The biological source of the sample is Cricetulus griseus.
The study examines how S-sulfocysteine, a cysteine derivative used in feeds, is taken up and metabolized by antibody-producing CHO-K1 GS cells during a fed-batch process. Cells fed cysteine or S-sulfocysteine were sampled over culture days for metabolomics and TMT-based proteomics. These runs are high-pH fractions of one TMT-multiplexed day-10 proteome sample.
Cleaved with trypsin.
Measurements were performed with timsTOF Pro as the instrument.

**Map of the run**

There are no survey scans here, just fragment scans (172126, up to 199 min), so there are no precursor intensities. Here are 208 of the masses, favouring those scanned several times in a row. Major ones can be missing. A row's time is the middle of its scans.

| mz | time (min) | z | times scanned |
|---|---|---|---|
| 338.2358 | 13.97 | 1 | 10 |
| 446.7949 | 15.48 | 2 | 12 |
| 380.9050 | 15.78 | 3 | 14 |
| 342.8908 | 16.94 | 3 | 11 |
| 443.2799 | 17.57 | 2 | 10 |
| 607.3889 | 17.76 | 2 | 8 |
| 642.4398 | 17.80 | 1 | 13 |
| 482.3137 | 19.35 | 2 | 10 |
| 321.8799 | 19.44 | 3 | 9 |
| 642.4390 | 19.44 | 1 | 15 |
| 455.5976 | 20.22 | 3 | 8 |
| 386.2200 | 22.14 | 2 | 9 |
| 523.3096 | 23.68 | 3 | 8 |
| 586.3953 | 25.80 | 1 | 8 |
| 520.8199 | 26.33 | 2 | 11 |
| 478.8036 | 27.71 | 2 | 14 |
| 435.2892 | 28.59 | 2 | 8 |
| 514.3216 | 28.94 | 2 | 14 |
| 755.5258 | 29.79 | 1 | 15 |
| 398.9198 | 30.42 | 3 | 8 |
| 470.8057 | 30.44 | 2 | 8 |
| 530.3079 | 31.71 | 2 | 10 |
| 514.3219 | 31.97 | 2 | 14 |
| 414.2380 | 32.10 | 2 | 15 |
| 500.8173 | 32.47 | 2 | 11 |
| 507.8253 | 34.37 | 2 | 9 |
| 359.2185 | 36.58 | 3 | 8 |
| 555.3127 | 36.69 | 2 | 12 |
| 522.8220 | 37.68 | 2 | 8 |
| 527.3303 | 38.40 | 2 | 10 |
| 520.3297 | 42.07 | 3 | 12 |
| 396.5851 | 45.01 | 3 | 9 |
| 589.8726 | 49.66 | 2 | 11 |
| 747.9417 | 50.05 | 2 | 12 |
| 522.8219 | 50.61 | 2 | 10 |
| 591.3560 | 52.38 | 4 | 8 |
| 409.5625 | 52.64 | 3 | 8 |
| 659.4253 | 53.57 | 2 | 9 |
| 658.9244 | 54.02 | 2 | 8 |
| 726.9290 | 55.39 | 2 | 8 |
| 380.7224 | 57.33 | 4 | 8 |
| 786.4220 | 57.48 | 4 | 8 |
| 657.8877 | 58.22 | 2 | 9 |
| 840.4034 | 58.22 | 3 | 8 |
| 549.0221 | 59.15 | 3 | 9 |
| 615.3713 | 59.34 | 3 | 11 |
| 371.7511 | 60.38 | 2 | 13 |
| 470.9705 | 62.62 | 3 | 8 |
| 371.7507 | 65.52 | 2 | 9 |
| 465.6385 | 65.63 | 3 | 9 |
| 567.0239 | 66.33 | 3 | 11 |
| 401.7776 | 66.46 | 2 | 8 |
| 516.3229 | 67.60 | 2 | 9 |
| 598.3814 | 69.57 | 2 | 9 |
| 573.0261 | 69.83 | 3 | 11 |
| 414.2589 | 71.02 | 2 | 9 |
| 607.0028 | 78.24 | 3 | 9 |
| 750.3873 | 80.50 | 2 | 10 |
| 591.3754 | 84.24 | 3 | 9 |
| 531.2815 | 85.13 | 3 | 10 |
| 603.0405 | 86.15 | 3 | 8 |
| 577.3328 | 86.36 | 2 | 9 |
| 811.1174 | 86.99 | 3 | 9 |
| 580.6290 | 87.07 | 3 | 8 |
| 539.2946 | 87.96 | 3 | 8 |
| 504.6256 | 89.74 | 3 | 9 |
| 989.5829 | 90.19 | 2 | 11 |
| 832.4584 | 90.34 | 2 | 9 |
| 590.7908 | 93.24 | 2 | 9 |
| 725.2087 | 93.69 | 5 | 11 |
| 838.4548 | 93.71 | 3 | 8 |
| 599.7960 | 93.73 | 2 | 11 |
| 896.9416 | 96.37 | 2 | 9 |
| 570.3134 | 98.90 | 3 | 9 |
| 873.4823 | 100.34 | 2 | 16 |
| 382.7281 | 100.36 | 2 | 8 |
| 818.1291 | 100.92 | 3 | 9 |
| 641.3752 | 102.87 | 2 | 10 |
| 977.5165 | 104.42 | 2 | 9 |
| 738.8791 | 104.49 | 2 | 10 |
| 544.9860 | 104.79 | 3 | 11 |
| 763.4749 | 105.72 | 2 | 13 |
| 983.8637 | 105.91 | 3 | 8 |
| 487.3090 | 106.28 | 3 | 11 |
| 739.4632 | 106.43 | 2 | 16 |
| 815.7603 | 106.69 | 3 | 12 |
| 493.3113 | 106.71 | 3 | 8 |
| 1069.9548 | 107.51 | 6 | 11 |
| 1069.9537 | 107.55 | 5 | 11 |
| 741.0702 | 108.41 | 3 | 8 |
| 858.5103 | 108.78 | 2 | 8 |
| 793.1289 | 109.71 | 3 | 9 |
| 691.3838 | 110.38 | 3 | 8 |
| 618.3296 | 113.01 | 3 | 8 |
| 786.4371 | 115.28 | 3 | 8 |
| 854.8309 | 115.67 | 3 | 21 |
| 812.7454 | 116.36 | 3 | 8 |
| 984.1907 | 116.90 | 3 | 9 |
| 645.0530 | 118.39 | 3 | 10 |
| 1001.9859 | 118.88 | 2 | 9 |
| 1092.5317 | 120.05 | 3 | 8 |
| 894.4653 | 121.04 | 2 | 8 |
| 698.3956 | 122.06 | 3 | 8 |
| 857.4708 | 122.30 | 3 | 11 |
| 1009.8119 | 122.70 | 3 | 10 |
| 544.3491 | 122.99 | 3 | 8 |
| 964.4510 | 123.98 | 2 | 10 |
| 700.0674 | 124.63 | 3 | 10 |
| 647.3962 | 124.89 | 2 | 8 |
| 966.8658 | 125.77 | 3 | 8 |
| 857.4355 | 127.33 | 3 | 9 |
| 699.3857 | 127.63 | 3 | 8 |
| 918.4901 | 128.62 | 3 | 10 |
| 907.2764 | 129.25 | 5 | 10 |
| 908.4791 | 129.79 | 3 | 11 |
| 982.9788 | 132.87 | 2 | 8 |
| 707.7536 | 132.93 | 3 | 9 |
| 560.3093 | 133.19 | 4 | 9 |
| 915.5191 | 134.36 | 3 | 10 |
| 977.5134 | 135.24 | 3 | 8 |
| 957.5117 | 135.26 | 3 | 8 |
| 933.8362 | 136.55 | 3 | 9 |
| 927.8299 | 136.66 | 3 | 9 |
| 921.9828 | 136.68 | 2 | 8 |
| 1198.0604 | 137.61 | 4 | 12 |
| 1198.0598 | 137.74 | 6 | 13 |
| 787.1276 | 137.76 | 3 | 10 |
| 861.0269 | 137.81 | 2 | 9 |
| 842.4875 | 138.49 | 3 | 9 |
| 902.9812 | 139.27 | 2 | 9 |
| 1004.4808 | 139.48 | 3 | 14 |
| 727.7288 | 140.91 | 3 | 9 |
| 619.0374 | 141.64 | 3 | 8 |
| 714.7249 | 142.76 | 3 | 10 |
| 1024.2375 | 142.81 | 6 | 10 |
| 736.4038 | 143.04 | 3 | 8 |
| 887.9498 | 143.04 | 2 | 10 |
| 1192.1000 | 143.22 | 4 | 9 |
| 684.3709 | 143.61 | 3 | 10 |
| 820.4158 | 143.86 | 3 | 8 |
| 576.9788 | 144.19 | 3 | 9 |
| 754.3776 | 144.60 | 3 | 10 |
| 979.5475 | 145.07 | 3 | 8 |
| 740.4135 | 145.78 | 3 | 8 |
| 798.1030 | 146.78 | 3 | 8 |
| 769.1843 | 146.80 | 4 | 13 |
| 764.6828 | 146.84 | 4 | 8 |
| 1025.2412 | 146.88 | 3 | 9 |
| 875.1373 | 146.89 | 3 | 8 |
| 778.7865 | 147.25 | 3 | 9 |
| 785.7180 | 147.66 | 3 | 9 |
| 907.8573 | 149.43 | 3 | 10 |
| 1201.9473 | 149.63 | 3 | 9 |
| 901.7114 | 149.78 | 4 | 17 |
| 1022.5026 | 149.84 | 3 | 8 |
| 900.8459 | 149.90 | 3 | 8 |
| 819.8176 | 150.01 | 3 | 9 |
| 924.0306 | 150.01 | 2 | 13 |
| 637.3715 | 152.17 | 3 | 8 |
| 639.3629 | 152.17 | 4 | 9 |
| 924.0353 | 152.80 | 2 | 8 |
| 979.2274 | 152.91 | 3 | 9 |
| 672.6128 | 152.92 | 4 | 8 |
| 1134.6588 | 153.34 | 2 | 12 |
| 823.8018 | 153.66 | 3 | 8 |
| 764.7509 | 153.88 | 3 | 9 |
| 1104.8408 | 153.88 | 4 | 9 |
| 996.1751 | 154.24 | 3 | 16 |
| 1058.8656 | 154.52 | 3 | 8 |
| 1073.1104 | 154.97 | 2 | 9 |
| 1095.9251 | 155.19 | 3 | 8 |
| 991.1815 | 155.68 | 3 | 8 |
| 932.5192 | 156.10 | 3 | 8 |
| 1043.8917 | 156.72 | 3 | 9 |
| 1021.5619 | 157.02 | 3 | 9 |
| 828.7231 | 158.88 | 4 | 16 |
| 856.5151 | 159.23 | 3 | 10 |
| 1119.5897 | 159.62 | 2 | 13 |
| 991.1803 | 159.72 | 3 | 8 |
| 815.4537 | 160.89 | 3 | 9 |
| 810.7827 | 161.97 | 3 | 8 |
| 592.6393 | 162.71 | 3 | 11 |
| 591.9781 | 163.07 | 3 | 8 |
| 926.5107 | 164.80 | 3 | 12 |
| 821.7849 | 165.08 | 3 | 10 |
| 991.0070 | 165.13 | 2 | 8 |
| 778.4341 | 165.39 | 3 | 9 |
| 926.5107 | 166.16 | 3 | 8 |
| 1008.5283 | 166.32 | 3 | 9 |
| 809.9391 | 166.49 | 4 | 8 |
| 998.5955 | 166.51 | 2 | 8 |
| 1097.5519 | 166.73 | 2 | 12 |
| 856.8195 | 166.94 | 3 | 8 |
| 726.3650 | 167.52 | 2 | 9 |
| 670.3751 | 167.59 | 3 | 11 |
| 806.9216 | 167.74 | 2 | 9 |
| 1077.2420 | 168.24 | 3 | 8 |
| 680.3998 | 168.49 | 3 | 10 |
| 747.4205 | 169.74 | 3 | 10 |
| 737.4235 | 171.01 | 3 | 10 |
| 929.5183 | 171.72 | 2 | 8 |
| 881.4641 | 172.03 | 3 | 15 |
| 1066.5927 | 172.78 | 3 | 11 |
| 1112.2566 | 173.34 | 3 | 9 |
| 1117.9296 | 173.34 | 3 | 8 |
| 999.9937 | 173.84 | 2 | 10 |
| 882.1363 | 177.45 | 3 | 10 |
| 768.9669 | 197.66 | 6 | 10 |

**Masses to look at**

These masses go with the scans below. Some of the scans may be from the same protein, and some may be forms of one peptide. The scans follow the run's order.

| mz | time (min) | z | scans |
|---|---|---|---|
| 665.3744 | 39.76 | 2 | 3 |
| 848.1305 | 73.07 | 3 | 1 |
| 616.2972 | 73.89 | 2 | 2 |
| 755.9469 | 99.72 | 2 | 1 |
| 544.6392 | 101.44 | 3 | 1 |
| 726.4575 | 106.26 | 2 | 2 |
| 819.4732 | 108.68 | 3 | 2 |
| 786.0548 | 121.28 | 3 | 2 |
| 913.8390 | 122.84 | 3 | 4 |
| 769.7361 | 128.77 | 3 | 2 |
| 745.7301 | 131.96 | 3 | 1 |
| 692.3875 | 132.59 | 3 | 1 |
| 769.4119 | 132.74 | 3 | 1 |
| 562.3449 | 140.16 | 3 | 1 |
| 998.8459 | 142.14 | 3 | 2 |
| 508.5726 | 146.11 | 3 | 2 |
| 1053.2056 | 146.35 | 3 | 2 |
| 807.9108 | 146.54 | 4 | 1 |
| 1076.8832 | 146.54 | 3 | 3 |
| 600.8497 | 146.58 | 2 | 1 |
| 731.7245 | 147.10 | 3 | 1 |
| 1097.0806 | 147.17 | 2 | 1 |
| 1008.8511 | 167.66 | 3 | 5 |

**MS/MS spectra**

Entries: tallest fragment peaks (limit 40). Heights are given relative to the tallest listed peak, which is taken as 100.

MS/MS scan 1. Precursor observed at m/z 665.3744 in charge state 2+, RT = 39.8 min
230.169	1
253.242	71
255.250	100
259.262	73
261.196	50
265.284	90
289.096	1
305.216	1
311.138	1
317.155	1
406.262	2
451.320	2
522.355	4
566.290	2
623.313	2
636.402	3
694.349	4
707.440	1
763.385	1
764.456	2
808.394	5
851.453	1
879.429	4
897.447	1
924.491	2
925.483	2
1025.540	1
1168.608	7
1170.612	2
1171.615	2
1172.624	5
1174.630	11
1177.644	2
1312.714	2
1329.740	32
Assignment: (tmtpro)-TC(cam)GANAK(tmtpro)
Confidence in the match: fairly confident
From: Barrier-to-autointegration factor (Banf1, G3I2F5)
Identified fragments: 305.216 = cleaved tag; 406.262 = b1; 451.320 = y1; 522.355 = y2; 566.290 = b2; 623.313 = b3; 636.402 = y3; 694.349 = b4; 707.440 = y4; 764.456 = y5; 808.394 = b5; 879.429 = b6; 924.491 = y6; 1329.740 = precursor

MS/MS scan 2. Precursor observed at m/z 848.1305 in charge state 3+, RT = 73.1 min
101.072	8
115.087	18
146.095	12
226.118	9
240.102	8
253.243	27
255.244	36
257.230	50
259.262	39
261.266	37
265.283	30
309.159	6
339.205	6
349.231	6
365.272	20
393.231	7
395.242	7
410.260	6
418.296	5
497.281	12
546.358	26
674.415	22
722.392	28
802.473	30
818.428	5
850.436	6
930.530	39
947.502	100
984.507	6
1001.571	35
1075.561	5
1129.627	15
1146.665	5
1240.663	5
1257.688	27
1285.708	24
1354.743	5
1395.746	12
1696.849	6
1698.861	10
Assignment: (tmtpro)-LQQQQAQQPLQPQPQPQPR
Confidence in the match: confident
From: Integrator complex subunit 7 (Ints7, A0A8C2MPY9)
Identified fragments: 101.072 = Q immonium; 226.118 = QP internal; 339.205 = QPL internal; 418.296 = b1; 497.281 = y4; 546.358 = b2; 674.415 = b3; 722.392 = y6; 802.473 = b4; 930.530 = b5; 947.502 = y8; 1001.571 = b6; 1075.561 = y9; 1129.627 = b7; 1240.663 = b8-17; 1257.688 = b8; 1285.708 = y11; 1354.743 = b9

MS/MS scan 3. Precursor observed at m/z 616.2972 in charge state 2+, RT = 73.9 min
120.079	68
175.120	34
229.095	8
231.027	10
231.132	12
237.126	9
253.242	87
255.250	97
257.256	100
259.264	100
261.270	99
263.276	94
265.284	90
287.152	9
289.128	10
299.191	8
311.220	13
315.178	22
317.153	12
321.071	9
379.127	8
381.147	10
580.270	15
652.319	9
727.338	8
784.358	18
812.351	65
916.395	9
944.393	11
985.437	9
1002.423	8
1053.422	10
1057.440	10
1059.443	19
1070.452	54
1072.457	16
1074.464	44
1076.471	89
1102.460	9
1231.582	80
Assignment: (tmtpro)-DC(cam)FGC(cam)LR
Confidence in the match: confident
From: Barrier-to-autointegration factor (Banf1, G3I2F5)
Identified fragments: 120.079 = F immonium; 175.120 = y1; 580.270 = b2; 652.319 = y5; 727.338 = b3; 784.358 = b4; 812.351 = y6; 916.395 = a5; 944.393 = b5; 1231.582 = precursor

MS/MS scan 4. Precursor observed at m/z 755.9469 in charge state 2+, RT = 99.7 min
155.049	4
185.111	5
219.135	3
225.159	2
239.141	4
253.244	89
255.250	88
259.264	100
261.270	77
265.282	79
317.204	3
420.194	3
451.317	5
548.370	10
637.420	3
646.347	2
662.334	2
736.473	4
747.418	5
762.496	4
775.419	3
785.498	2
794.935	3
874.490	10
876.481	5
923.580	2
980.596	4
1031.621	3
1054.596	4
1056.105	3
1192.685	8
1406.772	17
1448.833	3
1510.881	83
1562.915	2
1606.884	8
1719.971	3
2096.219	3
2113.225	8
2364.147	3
Assignment: (tmtpro)-DANGIVWK(tmtpro)
Confidence in the match: fairly confident
From: Integrator complex subunit 7 (Ints7, A0A8C2MPY9)
Identified fragments: 451.317 = y1; 662.334 = b4; 736.473 = y3; 747.418 = precursor-17^2; 775.419 = b5; 874.490 = b6; 1510.881 = precursor

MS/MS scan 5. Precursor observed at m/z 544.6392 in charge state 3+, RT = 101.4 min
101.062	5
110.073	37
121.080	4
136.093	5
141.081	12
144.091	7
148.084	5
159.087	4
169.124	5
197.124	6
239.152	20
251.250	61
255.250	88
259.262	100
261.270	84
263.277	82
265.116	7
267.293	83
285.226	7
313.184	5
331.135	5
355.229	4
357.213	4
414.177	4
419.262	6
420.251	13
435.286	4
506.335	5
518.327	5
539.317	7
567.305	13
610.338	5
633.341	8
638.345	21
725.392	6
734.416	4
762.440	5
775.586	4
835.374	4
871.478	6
Assignment: (tmtpro)-DFAVGIC(cam)NK(tmtpro)
Confidence in the match: fairly confident
From: Integrator complex subunit 7 (Ints7, A0A8C2MPY9)
Identified fragments: 539.317 = a2; 567.305 = b2; 638.345 = b3; 725.392 = y3

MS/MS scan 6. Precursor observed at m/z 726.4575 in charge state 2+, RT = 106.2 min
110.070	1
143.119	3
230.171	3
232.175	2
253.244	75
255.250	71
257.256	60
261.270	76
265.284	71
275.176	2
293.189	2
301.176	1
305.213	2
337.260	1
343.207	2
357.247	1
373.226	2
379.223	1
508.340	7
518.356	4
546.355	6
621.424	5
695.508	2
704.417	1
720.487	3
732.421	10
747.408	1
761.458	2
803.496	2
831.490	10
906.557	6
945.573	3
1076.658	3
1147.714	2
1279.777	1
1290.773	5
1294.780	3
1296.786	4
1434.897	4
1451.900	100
Assignment: (tmtpro)-AGIGEVLGK(tmtpro)
Confidence in the match: leaning
From: Barrier-to-autointegration factor (Banf1, G3I2F5), if the peptide is right
Identified fragments: 305.213 = cleaved tag; 508.340 = y2; 518.356 = a3; 546.355 = b3; 621.424 = y3; 720.487 = y4; 732.421 = b5; 803.496 = a6; 831.490 = b6; 906.557 = y6; 1076.658 = y8; 1451.900 = precursor

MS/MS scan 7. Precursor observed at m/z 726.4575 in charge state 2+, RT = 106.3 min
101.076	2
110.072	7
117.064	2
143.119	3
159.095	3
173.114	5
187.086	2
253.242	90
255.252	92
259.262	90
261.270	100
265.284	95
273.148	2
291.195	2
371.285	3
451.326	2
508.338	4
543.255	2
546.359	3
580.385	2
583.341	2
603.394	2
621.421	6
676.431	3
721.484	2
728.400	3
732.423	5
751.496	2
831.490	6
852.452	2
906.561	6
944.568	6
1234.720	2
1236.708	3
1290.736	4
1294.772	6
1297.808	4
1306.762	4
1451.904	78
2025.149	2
Assignment: (tmtpro)-AGIGEVLGK(tmtpro)
Confidence in the match: leaning
From: Barrier-to-autointegration factor (Banf1, G3I2F5), if the peptide is right
Identified fragments: 451.326 = y1; 508.338 = y2; 546.359 = b3; 621.421 = y3; 732.423 = b5; 831.490 = b6; 906.561 = y6; 944.568 = b7; 1451.904 = precursor

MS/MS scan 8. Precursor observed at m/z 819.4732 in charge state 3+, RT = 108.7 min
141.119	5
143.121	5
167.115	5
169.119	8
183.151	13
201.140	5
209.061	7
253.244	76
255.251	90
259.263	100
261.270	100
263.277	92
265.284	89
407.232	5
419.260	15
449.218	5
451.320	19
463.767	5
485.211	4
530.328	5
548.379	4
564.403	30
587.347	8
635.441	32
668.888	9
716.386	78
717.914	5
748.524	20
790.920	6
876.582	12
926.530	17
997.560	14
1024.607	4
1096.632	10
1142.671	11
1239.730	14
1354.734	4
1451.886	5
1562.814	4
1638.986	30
Assignment: (tmtpro)-NPAEPIAVQNNQQLALK(tmtpro)
Confidence in the match: confident
From: Integrator complex subunit 7 (Ints7, A0A8C2MPY9)
Identified fragments: 419.260 = b1; 451.320 = y1; 485.211 = QNNQ internal; 564.403 = y2; 587.347 = b3; 635.441 = y3; 716.386 = b4; 748.524 = y4; 876.582 = y5; 926.530 = b6; 997.560 = b7; 1096.632 = b8; 1562.814 = b12-18
Probably co-isolated: (tmtpro)-PAGPVQAVPPPPPVATEPK(tmtpro) [z=3] - 530.328 = b3; 1024.607 = b8; 1142.671 = y8; 1239.730 = y9

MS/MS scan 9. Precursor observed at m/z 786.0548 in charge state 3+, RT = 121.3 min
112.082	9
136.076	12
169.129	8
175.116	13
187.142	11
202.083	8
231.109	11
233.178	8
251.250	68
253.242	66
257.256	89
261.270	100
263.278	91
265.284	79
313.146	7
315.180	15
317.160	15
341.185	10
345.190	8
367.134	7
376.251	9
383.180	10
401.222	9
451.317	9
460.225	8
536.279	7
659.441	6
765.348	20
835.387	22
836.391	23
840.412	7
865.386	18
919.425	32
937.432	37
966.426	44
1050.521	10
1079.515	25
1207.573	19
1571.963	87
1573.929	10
Assignment: (tmtpro)-AC(cam)NDATLVQITSNMDSVGR
Confidence in the match: confident
From: a variant or close relative of Guanine nucleotide-binding protein G(I)/G(S)/G(T) subunit beta-1 (GNB1, Q6TMK6)
Identified fragments: 175.116 = y1; 376.251 = b1; 401.222 = y4-17; 536.279 = b2; 765.348 = b4; 836.391 = b5; 865.386 = y8; 919.425 = b6-18; 937.432 = b6; 966.426 = y9; 1050.521 = b7; 1079.515 = y10; 1207.573 = y11

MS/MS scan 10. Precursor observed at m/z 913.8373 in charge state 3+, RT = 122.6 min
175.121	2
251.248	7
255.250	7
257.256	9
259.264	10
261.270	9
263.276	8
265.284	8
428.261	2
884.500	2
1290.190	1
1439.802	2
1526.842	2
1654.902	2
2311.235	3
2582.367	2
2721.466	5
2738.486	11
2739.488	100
Assignment: (tmtpro)-K(tmtpro)AC(cam)ADATLSQITTNIDPVGR
Confidence in the match: fairly confident
From: a variant or close relative of Guanine nucleotide-binding protein G(I)/G(S)/G(T) subunit beta-1 (GNB1, Q6TMK6)
Identified fragments: 175.121 = y1; 428.261 = y4; 884.500 = b11^2; 1439.802 = b8; 1526.842 = b9; 1654.902 = b10; 2739.488 = precursor

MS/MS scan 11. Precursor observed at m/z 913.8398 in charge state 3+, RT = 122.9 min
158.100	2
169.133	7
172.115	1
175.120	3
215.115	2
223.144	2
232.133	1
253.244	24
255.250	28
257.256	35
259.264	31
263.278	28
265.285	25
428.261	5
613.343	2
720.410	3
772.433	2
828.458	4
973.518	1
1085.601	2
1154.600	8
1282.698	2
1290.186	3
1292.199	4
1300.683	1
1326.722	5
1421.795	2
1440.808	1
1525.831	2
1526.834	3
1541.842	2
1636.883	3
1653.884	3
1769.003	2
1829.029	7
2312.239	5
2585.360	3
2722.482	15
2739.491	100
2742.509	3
The same precursor as scan 10 and at about the same time. The peaks in common include that scan's b9, y1 and y4.
Assignment: (tmtpro)-K(tmtpro)AC(cam)ADATLSQITTNIDPVGR
Confidence in the match: fairly confident
From: a variant or close relative of Guanine nucleotide-binding protein G(I)/G(S)/G(T) subunit beta-1 (GNB1, Q6TMK6)
Identified fragments: 175.120 = y1; 215.115 = y2-17; 428.261 = y4; 613.343 = b6^2; 720.410 = b8^2; 1085.601 = y10; 1282.698 = y12-18; 1300.683 = y12; 1326.722 = b7; 1421.795 = b8-18; 1526.834 = b9; 1636.883 = b10-18; 2312.239 = b16; 2739.491 = precursor

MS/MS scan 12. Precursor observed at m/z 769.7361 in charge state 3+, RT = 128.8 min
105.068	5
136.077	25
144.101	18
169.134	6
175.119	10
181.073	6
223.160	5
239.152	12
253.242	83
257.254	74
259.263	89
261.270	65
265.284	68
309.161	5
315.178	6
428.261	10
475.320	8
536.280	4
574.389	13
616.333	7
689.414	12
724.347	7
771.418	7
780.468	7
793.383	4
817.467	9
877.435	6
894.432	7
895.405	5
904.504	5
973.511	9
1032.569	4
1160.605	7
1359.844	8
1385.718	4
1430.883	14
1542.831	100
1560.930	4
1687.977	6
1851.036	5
Assignment: (tmtpro)-AC(cam)ADATLSQITTNIDPVGR
Confidence in the match: fairly confident
From: a variant or close relative of Guanine nucleotide-binding protein G(I)/G(S)/G(T) subunit beta-1 (GNB1, Q6TMK6)
Identified fragments: 175.119 = y1; 428.261 = y4; 536.280 = b2; 793.383 = b5; 894.432 = b6

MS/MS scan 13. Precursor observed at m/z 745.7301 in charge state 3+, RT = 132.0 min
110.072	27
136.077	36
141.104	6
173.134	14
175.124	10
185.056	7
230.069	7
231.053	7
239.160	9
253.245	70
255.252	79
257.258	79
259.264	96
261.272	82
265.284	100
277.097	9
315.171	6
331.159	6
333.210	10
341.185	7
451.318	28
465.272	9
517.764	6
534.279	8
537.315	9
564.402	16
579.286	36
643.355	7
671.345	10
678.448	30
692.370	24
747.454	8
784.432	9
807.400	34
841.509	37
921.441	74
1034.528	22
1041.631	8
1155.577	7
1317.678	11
Assignment: (tmtpro)-C(cam)GGLDNIC(cam)SIYNLK(tmtpro)
Confidence in the match: confident
From: Guanine nucleotide-binding protein G(I)/G(S)/G(T) subunit beta-1 (GNB1, Q6TMK6)
Identified fragments: 136.077 = Y immonium; 451.318 = y1; 564.402 = y2; 579.286 = b3; 678.448 = y3; 692.370 = b4; 807.400 = b5; 841.509 = y4; 921.441 = b6; 1034.528 = b7; 1041.631 = y6

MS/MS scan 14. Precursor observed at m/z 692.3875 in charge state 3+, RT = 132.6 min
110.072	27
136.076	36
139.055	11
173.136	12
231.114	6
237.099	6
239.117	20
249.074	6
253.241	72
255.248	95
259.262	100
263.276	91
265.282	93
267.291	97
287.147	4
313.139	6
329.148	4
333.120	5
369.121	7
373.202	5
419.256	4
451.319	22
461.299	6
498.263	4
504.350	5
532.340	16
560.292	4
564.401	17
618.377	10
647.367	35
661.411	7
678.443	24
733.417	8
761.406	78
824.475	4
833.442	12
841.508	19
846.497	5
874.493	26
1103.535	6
Compared with scan 13, the neutral mass is about 160.03 Da lighter. Shared peaks include that scan's y1, y2, y3 and y4. Shifted by that mass: that scan's b3 to 419.256 (b2 here), b4 to 532.340 (b3 here), b5 to 647.367 (b4 here), b6 to 761.406 (b5 here), b7 to 874.493 (b6 here).
Assignment: (tmtpro)-GGLDNIC(cam)SIYNLK(tmtpro)
Confidence in the match: confident
From: Guanine nucleotide-binding protein G(I)/G(S)/G(T) subunit beta-1 (GNB1, Q6TMK6)
Identified fragments: 136.076 = Y immonium; 419.256 = b2; 451.319 = y1; 504.350 = a3; 532.340 = b3; 564.401 = y2; 647.367 = b4; 678.443 = y3; 733.417 = a5; 761.406 = b5; 824.475 = y4-17; 841.508 = y4; 846.497 = a6; 874.493 = b6; 1103.535 = b8-18

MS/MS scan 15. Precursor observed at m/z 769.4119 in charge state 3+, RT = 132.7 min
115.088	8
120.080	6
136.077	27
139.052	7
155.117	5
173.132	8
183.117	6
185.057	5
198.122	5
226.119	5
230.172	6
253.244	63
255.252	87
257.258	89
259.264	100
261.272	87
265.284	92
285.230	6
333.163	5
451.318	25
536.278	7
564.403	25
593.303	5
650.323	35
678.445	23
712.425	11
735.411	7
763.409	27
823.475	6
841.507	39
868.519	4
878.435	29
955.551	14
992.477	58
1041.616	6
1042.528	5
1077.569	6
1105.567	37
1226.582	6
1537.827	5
Relative to scan 13, the neutral mass is about 71.05 Da heavier. Shared peaks include scan 13's y1, y2, y3, y4 and y6. Shifted by that mass: that scan's b3 to 650.323 (b4 here), b4 to 763.409 (b5 here), b5 to 878.435 (b6 here), b6 to 992.477 (b7 here), b7 to 1105.567 (b8 here).
Assignment: (tmtpro)-AC(cam)GGLDNIC(cam)SIYNLK(tmtpro)
Confidence in the match: confident
From: Guanine nucleotide-binding protein G(I)/G(S)/G(T) subunit beta-1 (GNB1, Q6TMK6)
Identified fragments: 136.077 = Y immonium; 451.318 = y1; 536.278 = b2; 564.403 = y2; 593.303 = b3; 650.323 = b4; 678.445 = y3; 735.411 = a5; 763.409 = b5; 841.507 = y4; 878.435 = b6; 992.477 = b7; 1041.616 = y6; 1077.569 = a8; 1105.567 = b8

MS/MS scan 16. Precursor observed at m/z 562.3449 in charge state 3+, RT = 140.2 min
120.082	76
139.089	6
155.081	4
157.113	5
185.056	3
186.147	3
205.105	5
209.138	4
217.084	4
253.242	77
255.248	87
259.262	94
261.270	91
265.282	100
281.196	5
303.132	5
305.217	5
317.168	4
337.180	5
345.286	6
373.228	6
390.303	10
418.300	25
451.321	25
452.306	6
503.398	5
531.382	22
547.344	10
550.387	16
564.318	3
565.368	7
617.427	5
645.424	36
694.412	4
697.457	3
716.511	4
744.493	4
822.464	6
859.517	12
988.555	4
Assignment: (tmtpro)-ILNVDEFVK(tmtpro)
Confidence in the match: confident
From: Integrator complex subunit 7 (Ints7, A0A8C2MPY9)
Identified fragments: 120.082 = F immonium; 390.303 = a1; 418.300 = b1; 451.321 = y1; 531.382 = b2; 550.387 = y2; 617.427 = a3; 645.424 = b3; 697.457 = y3; 744.493 = b4; 859.517 = b5; 988.555 = b6

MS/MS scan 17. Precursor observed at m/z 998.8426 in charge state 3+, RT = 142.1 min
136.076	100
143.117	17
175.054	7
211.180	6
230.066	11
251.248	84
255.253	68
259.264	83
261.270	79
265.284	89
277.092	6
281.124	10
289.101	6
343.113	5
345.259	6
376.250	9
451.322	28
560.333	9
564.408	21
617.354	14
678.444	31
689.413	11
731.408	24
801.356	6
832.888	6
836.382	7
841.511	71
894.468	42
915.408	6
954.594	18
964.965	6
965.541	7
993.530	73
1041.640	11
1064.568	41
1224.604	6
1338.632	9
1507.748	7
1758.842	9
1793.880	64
Compared with scan 15, this peptide measures about 688.29 Da heavier. The peaks in common include that scan's y1, y2, y3 and y4. Moved by the same mass: that scan's b4 to 1338.632 (b11 here), b8 to 1793.880 (b15 here).
Assignment: (tmtpro)-APSGNYVAC(cam)GGLDNIC(cam)SIYNLK(tmtpro)
Confidence in the match: confident
From: Guanine nucleotide-binding protein G(I)/G(S)/G(T) subunit beta-1 (GNB1, Q6TMK6)
Identified fragments: 136.076 = Y immonium; 376.250 = b1; 451.322 = y1; 560.333 = b3; 564.408 = y2; 617.354 = b4; 678.444 = y3; 731.408 = b5; 841.511 = y4; 894.468 = b6; 954.594 = y5; 965.541 = a7; 993.530 = b7; 1041.640 = y6; 1064.568 = b8; 1224.604 = b9; 1338.632 = b11; 1793.880 = b15

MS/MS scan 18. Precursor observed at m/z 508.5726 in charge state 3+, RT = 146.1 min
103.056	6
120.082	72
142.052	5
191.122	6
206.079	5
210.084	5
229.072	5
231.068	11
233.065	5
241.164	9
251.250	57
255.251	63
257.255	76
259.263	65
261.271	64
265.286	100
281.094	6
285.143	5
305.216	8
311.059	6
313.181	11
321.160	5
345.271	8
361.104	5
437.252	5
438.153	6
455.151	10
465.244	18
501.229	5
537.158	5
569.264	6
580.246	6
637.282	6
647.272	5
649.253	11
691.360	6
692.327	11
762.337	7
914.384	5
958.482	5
Assignment: no confident match

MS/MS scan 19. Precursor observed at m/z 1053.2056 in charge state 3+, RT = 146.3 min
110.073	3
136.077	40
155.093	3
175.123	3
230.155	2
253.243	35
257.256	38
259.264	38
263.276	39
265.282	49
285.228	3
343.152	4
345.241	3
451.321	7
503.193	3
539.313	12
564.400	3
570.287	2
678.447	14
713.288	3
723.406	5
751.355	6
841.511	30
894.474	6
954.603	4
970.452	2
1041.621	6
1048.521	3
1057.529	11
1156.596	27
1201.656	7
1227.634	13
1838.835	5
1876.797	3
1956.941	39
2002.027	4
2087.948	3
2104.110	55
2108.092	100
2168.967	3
Against scan 17, the neutral mass is about 163.09 Da heavier. The peaks in common include that scan's y1, y2, y3, y4, y5 and y6. Moved by the same mass: scan 17's b3 to 723.406 (b4 here), b7 to 1156.596 (b8 here), b8 to 1227.634 (b9 here), b15 to 1956.941 (b16 here).
Assignment: (tmtpro)-YAPSGNYVAC(cam)GGLDNIC(cam)SIYNLK(tmtpro)
Confidence in the match: confident
From: Guanine nucleotide-binding protein G(I)/G(S)/G(T) subunit beta-1 (GNB1, Q6TMK6)
Identified fragments: 136.077 = Y immonium; 451.321 = y1; 503.193 = DNIC(cam) internal; 539.313 = b2; 564.400 = y2; 678.447 = y3; 723.406 = b4; 841.511 = y4; 894.474 = b6; 954.603 = y5; 1041.621 = y6; 1057.529 = b7; 1156.596 = b8; 1201.656 = y7; 1227.634 = b9; 1956.941 = b16; 2002.027 = y15

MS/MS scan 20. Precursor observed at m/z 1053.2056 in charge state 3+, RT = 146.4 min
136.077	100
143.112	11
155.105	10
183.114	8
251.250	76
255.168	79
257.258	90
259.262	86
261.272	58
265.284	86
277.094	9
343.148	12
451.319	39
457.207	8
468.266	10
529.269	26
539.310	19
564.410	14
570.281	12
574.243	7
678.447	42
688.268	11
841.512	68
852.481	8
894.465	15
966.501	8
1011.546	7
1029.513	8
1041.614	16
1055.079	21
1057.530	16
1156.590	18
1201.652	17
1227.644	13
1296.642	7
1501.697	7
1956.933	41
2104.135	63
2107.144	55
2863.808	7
The same precursor as scan 19 and at about the same time. The peaks in common include that scan's b9, b16, y1, y2, y3, y4, y6 and y7.
Assignment: (tmtpro)-YAPSGNYVAC(cam)GGLDNIC(cam)SIYNLK(tmtpro)
Confidence in the match: confident
From: Guanine nucleotide-binding protein G(I)/G(S)/G(T) subunit beta-1 (GNB1, Q6TMK6)
Identified fragments: 136.077 = Y immonium; 451.319 = y1; 539.310 = b2; 564.410 = y2; 678.447 = y3; 841.512 = y4; 894.465 = b6; 1041.614 = y6; 1057.530 = b7; 1156.590 = b8; 1201.652 = y7; 1227.644 = b9; 1501.697 = b12; 1956.933 = b16

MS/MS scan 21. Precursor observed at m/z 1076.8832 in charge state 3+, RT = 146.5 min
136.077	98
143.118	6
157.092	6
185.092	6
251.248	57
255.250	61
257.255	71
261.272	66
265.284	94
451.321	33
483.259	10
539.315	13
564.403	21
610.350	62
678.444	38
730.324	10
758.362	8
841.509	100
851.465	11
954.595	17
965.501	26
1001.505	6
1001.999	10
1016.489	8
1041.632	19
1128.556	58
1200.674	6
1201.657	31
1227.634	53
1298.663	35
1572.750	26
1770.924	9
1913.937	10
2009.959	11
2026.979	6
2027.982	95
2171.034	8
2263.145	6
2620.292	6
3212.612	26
Relative to scan 19, the neutral mass is about 71.03 Da heavier. Shared peaks include scan 19's y1, y2, y3, y4, y5, y6 and y7. Shifted by that mass: scan 19's b2 to 610.350 (b3 here), b6 to 965.501 (b7 here), b7 to 1128.556 (b8 here), b8 to 1227.634 (b9 here), b9 to 1298.663 (b10 here).
Assignment: (tmtpro)-AYAPSGNYVAC(cam)GGLDNIC(cam)SIYNLK(tmtpro)
Confidence in the match: confident
From: Guanine nucleotide-binding protein G(I)/G(S)/G(T) subunit beta-1 (GNB1, Q6TMK6)
Identified fragments: 136.077 = Y immonium; 185.092 = PS internal; 451.321 = y1; 539.315 = b2; 564.403 = y2; 610.350 = b3; 678.444 = y3; 841.509 = y4; 851.465 = b6; 954.595 = y5; 965.501 = b7; 1001.505 = y15^2; 1001.999 = y15^2 M+1; 1041.632 = y6; 1128.556 = b8; 1201.657 = y7; 1227.634 = b9; 1298.663 = b10; 1572.750 = b13; 1770.924 = y13; 1913.937 = y14-17; 2009.959 = b17-18; 2027.982 = b17

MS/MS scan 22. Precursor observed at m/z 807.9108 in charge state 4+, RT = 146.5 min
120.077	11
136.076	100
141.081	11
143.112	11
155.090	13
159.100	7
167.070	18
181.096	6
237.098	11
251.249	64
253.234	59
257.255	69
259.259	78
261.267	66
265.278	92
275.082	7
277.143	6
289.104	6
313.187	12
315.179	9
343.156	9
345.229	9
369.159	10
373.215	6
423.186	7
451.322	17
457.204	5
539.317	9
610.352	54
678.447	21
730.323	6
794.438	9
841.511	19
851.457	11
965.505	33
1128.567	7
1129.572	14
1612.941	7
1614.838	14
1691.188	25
Same neutral mass as scan 21, in a different charge state and at about the same time. The peaks in common include scan 21's b2, b3, b6, b7, b8, y1, y3 and y4.
Assignment: (tmtpro)-AYAPSGNYVAC(cam)GGLDNIC(cam)SIYNLK(tmtpro)
Confidence in the match: fairly confident
From: Guanine nucleotide-binding protein G(I)/G(S)/G(T) subunit beta-1 (GNB1, Q6TMK6)
Identified fragments: 136.076 = Y immonium; 275.082 = C(cam)GG internal; 451.322 = y1; 539.317 = b2; 610.352 = b3; 678.447 = y3; 794.438 = b5; 841.511 = y4; 851.457 = b6; 965.505 = b7; 1128.567 = b8

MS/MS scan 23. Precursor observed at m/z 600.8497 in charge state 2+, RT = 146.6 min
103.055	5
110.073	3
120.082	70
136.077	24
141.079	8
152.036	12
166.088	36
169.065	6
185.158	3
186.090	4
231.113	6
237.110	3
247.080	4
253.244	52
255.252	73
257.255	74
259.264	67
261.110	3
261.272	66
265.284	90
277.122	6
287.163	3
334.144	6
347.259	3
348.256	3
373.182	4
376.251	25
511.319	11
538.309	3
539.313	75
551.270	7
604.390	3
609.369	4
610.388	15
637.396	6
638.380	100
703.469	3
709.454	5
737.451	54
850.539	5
Assignment: (tmtpro)-AYVVLGQF
Confidence in the match: confident
From: Barrier-to-autointegration factor (Banf1, G3I2F5)
Identified fragments: 120.082 = F immonium; 136.077 = Y immonium; 166.088 = y1; 277.122 = y2-17; 334.144 = y3-17; 348.256 = a1; 376.251 = b1; 511.319 = a2; 539.313 = b2; 610.388 = a3; 638.380 = b3; 709.454 = a4; 737.451 = b4; 850.539 = b5

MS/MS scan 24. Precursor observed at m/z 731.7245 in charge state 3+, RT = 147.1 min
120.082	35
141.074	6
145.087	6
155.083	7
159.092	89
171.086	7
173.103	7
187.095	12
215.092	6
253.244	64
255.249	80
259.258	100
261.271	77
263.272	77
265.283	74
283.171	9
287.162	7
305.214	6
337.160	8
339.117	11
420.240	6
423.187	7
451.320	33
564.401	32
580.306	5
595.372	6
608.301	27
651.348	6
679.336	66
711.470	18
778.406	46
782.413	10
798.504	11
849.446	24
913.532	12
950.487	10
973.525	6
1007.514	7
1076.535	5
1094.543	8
Assignment: (tmtpro)-DGMAVATGSWDSFLK(tmtpro)
Confidence in the match: confident
From: Guanine nucleotide-binding protein G(I)/G(S)/G(T) subunit beta-1 (GNB1, Q6TMK6)
Identified fragments: 120.082 = F immonium; 159.092 = W immonium; 305.214 = cleaved tag; 420.240 = b1; 451.320 = y1; 564.401 = y2; 580.306 = a3; 608.301 = b3; 651.348 = a4; 679.336 = b4; 711.470 = y3; 778.406 = b5; 798.504 = y4; 849.446 = b6; 913.532 = y5; 950.487 = b7; 1007.514 = b8; 1076.535 = b9-18; 1094.543 = b9

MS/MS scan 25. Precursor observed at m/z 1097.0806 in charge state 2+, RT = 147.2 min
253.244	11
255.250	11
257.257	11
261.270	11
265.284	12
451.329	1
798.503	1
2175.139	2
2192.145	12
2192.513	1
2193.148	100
Assignment: (tmtpro)-DGMAVATGSWDSFLK(tmtpro)
Confidence in the match: tentative
From: Guanine nucleotide-binding protein G(I)/G(S)/G(T) subunit beta-1 (GNB1, Q6TMK6), if the peptide is right
Identified fragments: 798.503 = y4; 2193.148 = precursor

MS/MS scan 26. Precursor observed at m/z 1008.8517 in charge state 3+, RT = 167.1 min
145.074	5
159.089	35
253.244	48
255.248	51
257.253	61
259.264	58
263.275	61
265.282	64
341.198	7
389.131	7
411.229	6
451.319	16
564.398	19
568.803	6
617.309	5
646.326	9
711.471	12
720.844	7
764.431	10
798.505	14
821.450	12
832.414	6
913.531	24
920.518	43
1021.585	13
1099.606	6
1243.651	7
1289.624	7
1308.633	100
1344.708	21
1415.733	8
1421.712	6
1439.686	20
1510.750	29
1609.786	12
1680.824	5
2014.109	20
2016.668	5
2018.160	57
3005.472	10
Compared with scan 24, the neutral mass is about 831.38 Da heavier. The peaks in common include that scan's y1, y2, y3, y4 and y5. Moved by the same mass: that scan's b3 to 1439.686 (b11 here), b5 to 1609.786 (b13 here), b6 to 1680.824 (b14 here).
Assignment: (tmtpro)-VSC(cam)LGVTDDGMAVATGSWDSFLK(tmtpro)
Confidence in the match: confident
From: Guanine nucleotide-binding protein G(I)/G(S)/G(T) subunit beta-1 (GNB1, Q6TMK6)
Identified fragments: 159.089 = W immonium; 389.131 = TDDG internal; 451.319 = y1; 564.398 = y2; 711.471 = y3; 764.431 = b4; 798.505 = y4; 821.450 = b5; 913.531 = y5; 920.518 = b6; 1099.606 = y6; 1243.651 = y8; 1308.633 = b10; 1344.708 = y9; 1415.733 = y10; 1439.686 = b11; 1609.786 = b13; 1680.824 = b14

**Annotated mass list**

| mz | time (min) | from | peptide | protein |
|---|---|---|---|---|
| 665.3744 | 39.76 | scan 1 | (tmtpro)-TC(cam)GANAK(tmtpro) | Banf1 |
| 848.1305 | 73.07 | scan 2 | (tmtpro)-LQQQQAQQPLQPQPQPQPR | Ints7 |
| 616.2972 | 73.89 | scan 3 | (tmtpro)-DC(cam)FGC(cam)LR | Banf1 |
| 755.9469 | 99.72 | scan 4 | (tmtpro)-DANGIVWK(tmtpro) | Ints7 |
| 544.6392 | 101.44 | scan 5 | (tmtpro)-DFAVGIC(cam)NK(tmtpro) | Ints7 |
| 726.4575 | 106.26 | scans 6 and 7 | (tmtpro)-AGIGEVLGK(tmtpro) (uncertain) | Banf1, if the peptide is right |
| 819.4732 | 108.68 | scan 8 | (tmtpro)-NPAEPIAVQNNQQLALK(tmtpro) | Ints7 |
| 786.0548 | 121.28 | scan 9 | (tmtpro)-AC(cam)NDATLVQITSNMDSVGR | a variant or close relative of GNB1 |
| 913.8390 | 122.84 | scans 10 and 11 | (tmtpro)-K(tmtpro)AC(cam)ADATLSQITTNIDPVGR | a variant or close relative of GNB1 |
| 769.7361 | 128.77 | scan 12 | (tmtpro)-AC(cam)ADATLSQITTNIDPVGR | a variant or close relative of GNB1 |
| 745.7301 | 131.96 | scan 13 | (tmtpro)-C(cam)GGLDNIC(cam)SIYNLK(tmtpro) | GNB1 |
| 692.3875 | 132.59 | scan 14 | (tmtpro)-GGLDNIC(cam)SIYNLK(tmtpro) | GNB1 |
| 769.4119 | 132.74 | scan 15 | (tmtpro)-AC(cam)GGLDNIC(cam)SIYNLK(tmtpro) | GNB1 |
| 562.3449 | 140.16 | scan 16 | (tmtpro)-ILNVDEFVK(tmtpro) | Ints7 |
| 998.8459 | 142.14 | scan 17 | (tmtpro)-APSGNYVAC(cam)GGLDNIC(cam)SIYNLK(tmtpro) | GNB1 |
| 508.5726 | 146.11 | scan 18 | no label | - |
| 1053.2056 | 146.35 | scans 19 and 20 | (tmtpro)-YAPSGNYVAC(cam)GGLDNIC(cam)SIYNLK(tmtpro) | GNB1 |
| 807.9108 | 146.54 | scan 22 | (tmtpro)-AYAPSGNYVAC(cam)GGLDNIC(cam)SIYNLK(tmtpro) | GNB1 |
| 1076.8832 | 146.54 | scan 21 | (tmtpro)-AYAPSGNYVAC(cam)GGLDNIC(cam)SIYNLK(tmtpro) | GNB1 |
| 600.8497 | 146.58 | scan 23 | (tmtpro)-AYVVLGQF | Banf1 |
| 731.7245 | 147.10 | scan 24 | (tmtpro)-DGMAVATGSWDSFLK(tmtpro) | GNB1 |
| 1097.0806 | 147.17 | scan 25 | (tmtpro)-DGMAVATGSWDSFLK(tmtpro) (uncertain) | GNB1, if the peptide is right |
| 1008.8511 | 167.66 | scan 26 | (tmtpro)-VSC(cam)LGVTDDGMAVATGSWDSFLK(tmtpro) | GNB1 |

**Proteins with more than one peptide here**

- Scans 1, 3 and 23: 3 peptides of Barrier-to-autointegration factor (Banf1, G3I2F5). These scans cover residues 42-49, 66-72 and 76-82 of its 89 residues. Scans 6 and 7 may belong here too.
- Scans 2, 4, 5, 8 and 16: 5 peptides of Integrator complex subunit 7 (Ints7, A0A8C2MPY9). These scans cover residues 97-105, 171-179, 814-830, 912-919 and 941-959 of its 965 residues.
- Scans 9, 10, 11, 12, 13, 14, 15, 17, 19, 20, 21, 22, 24 and 26: 11 peptides of Guanine nucleotide-binding protein G(I)/G(S)/G(T) subunit beta-1 (GNB1, Q6TMK6) or of its close relatives. Scan 25 may belong here too.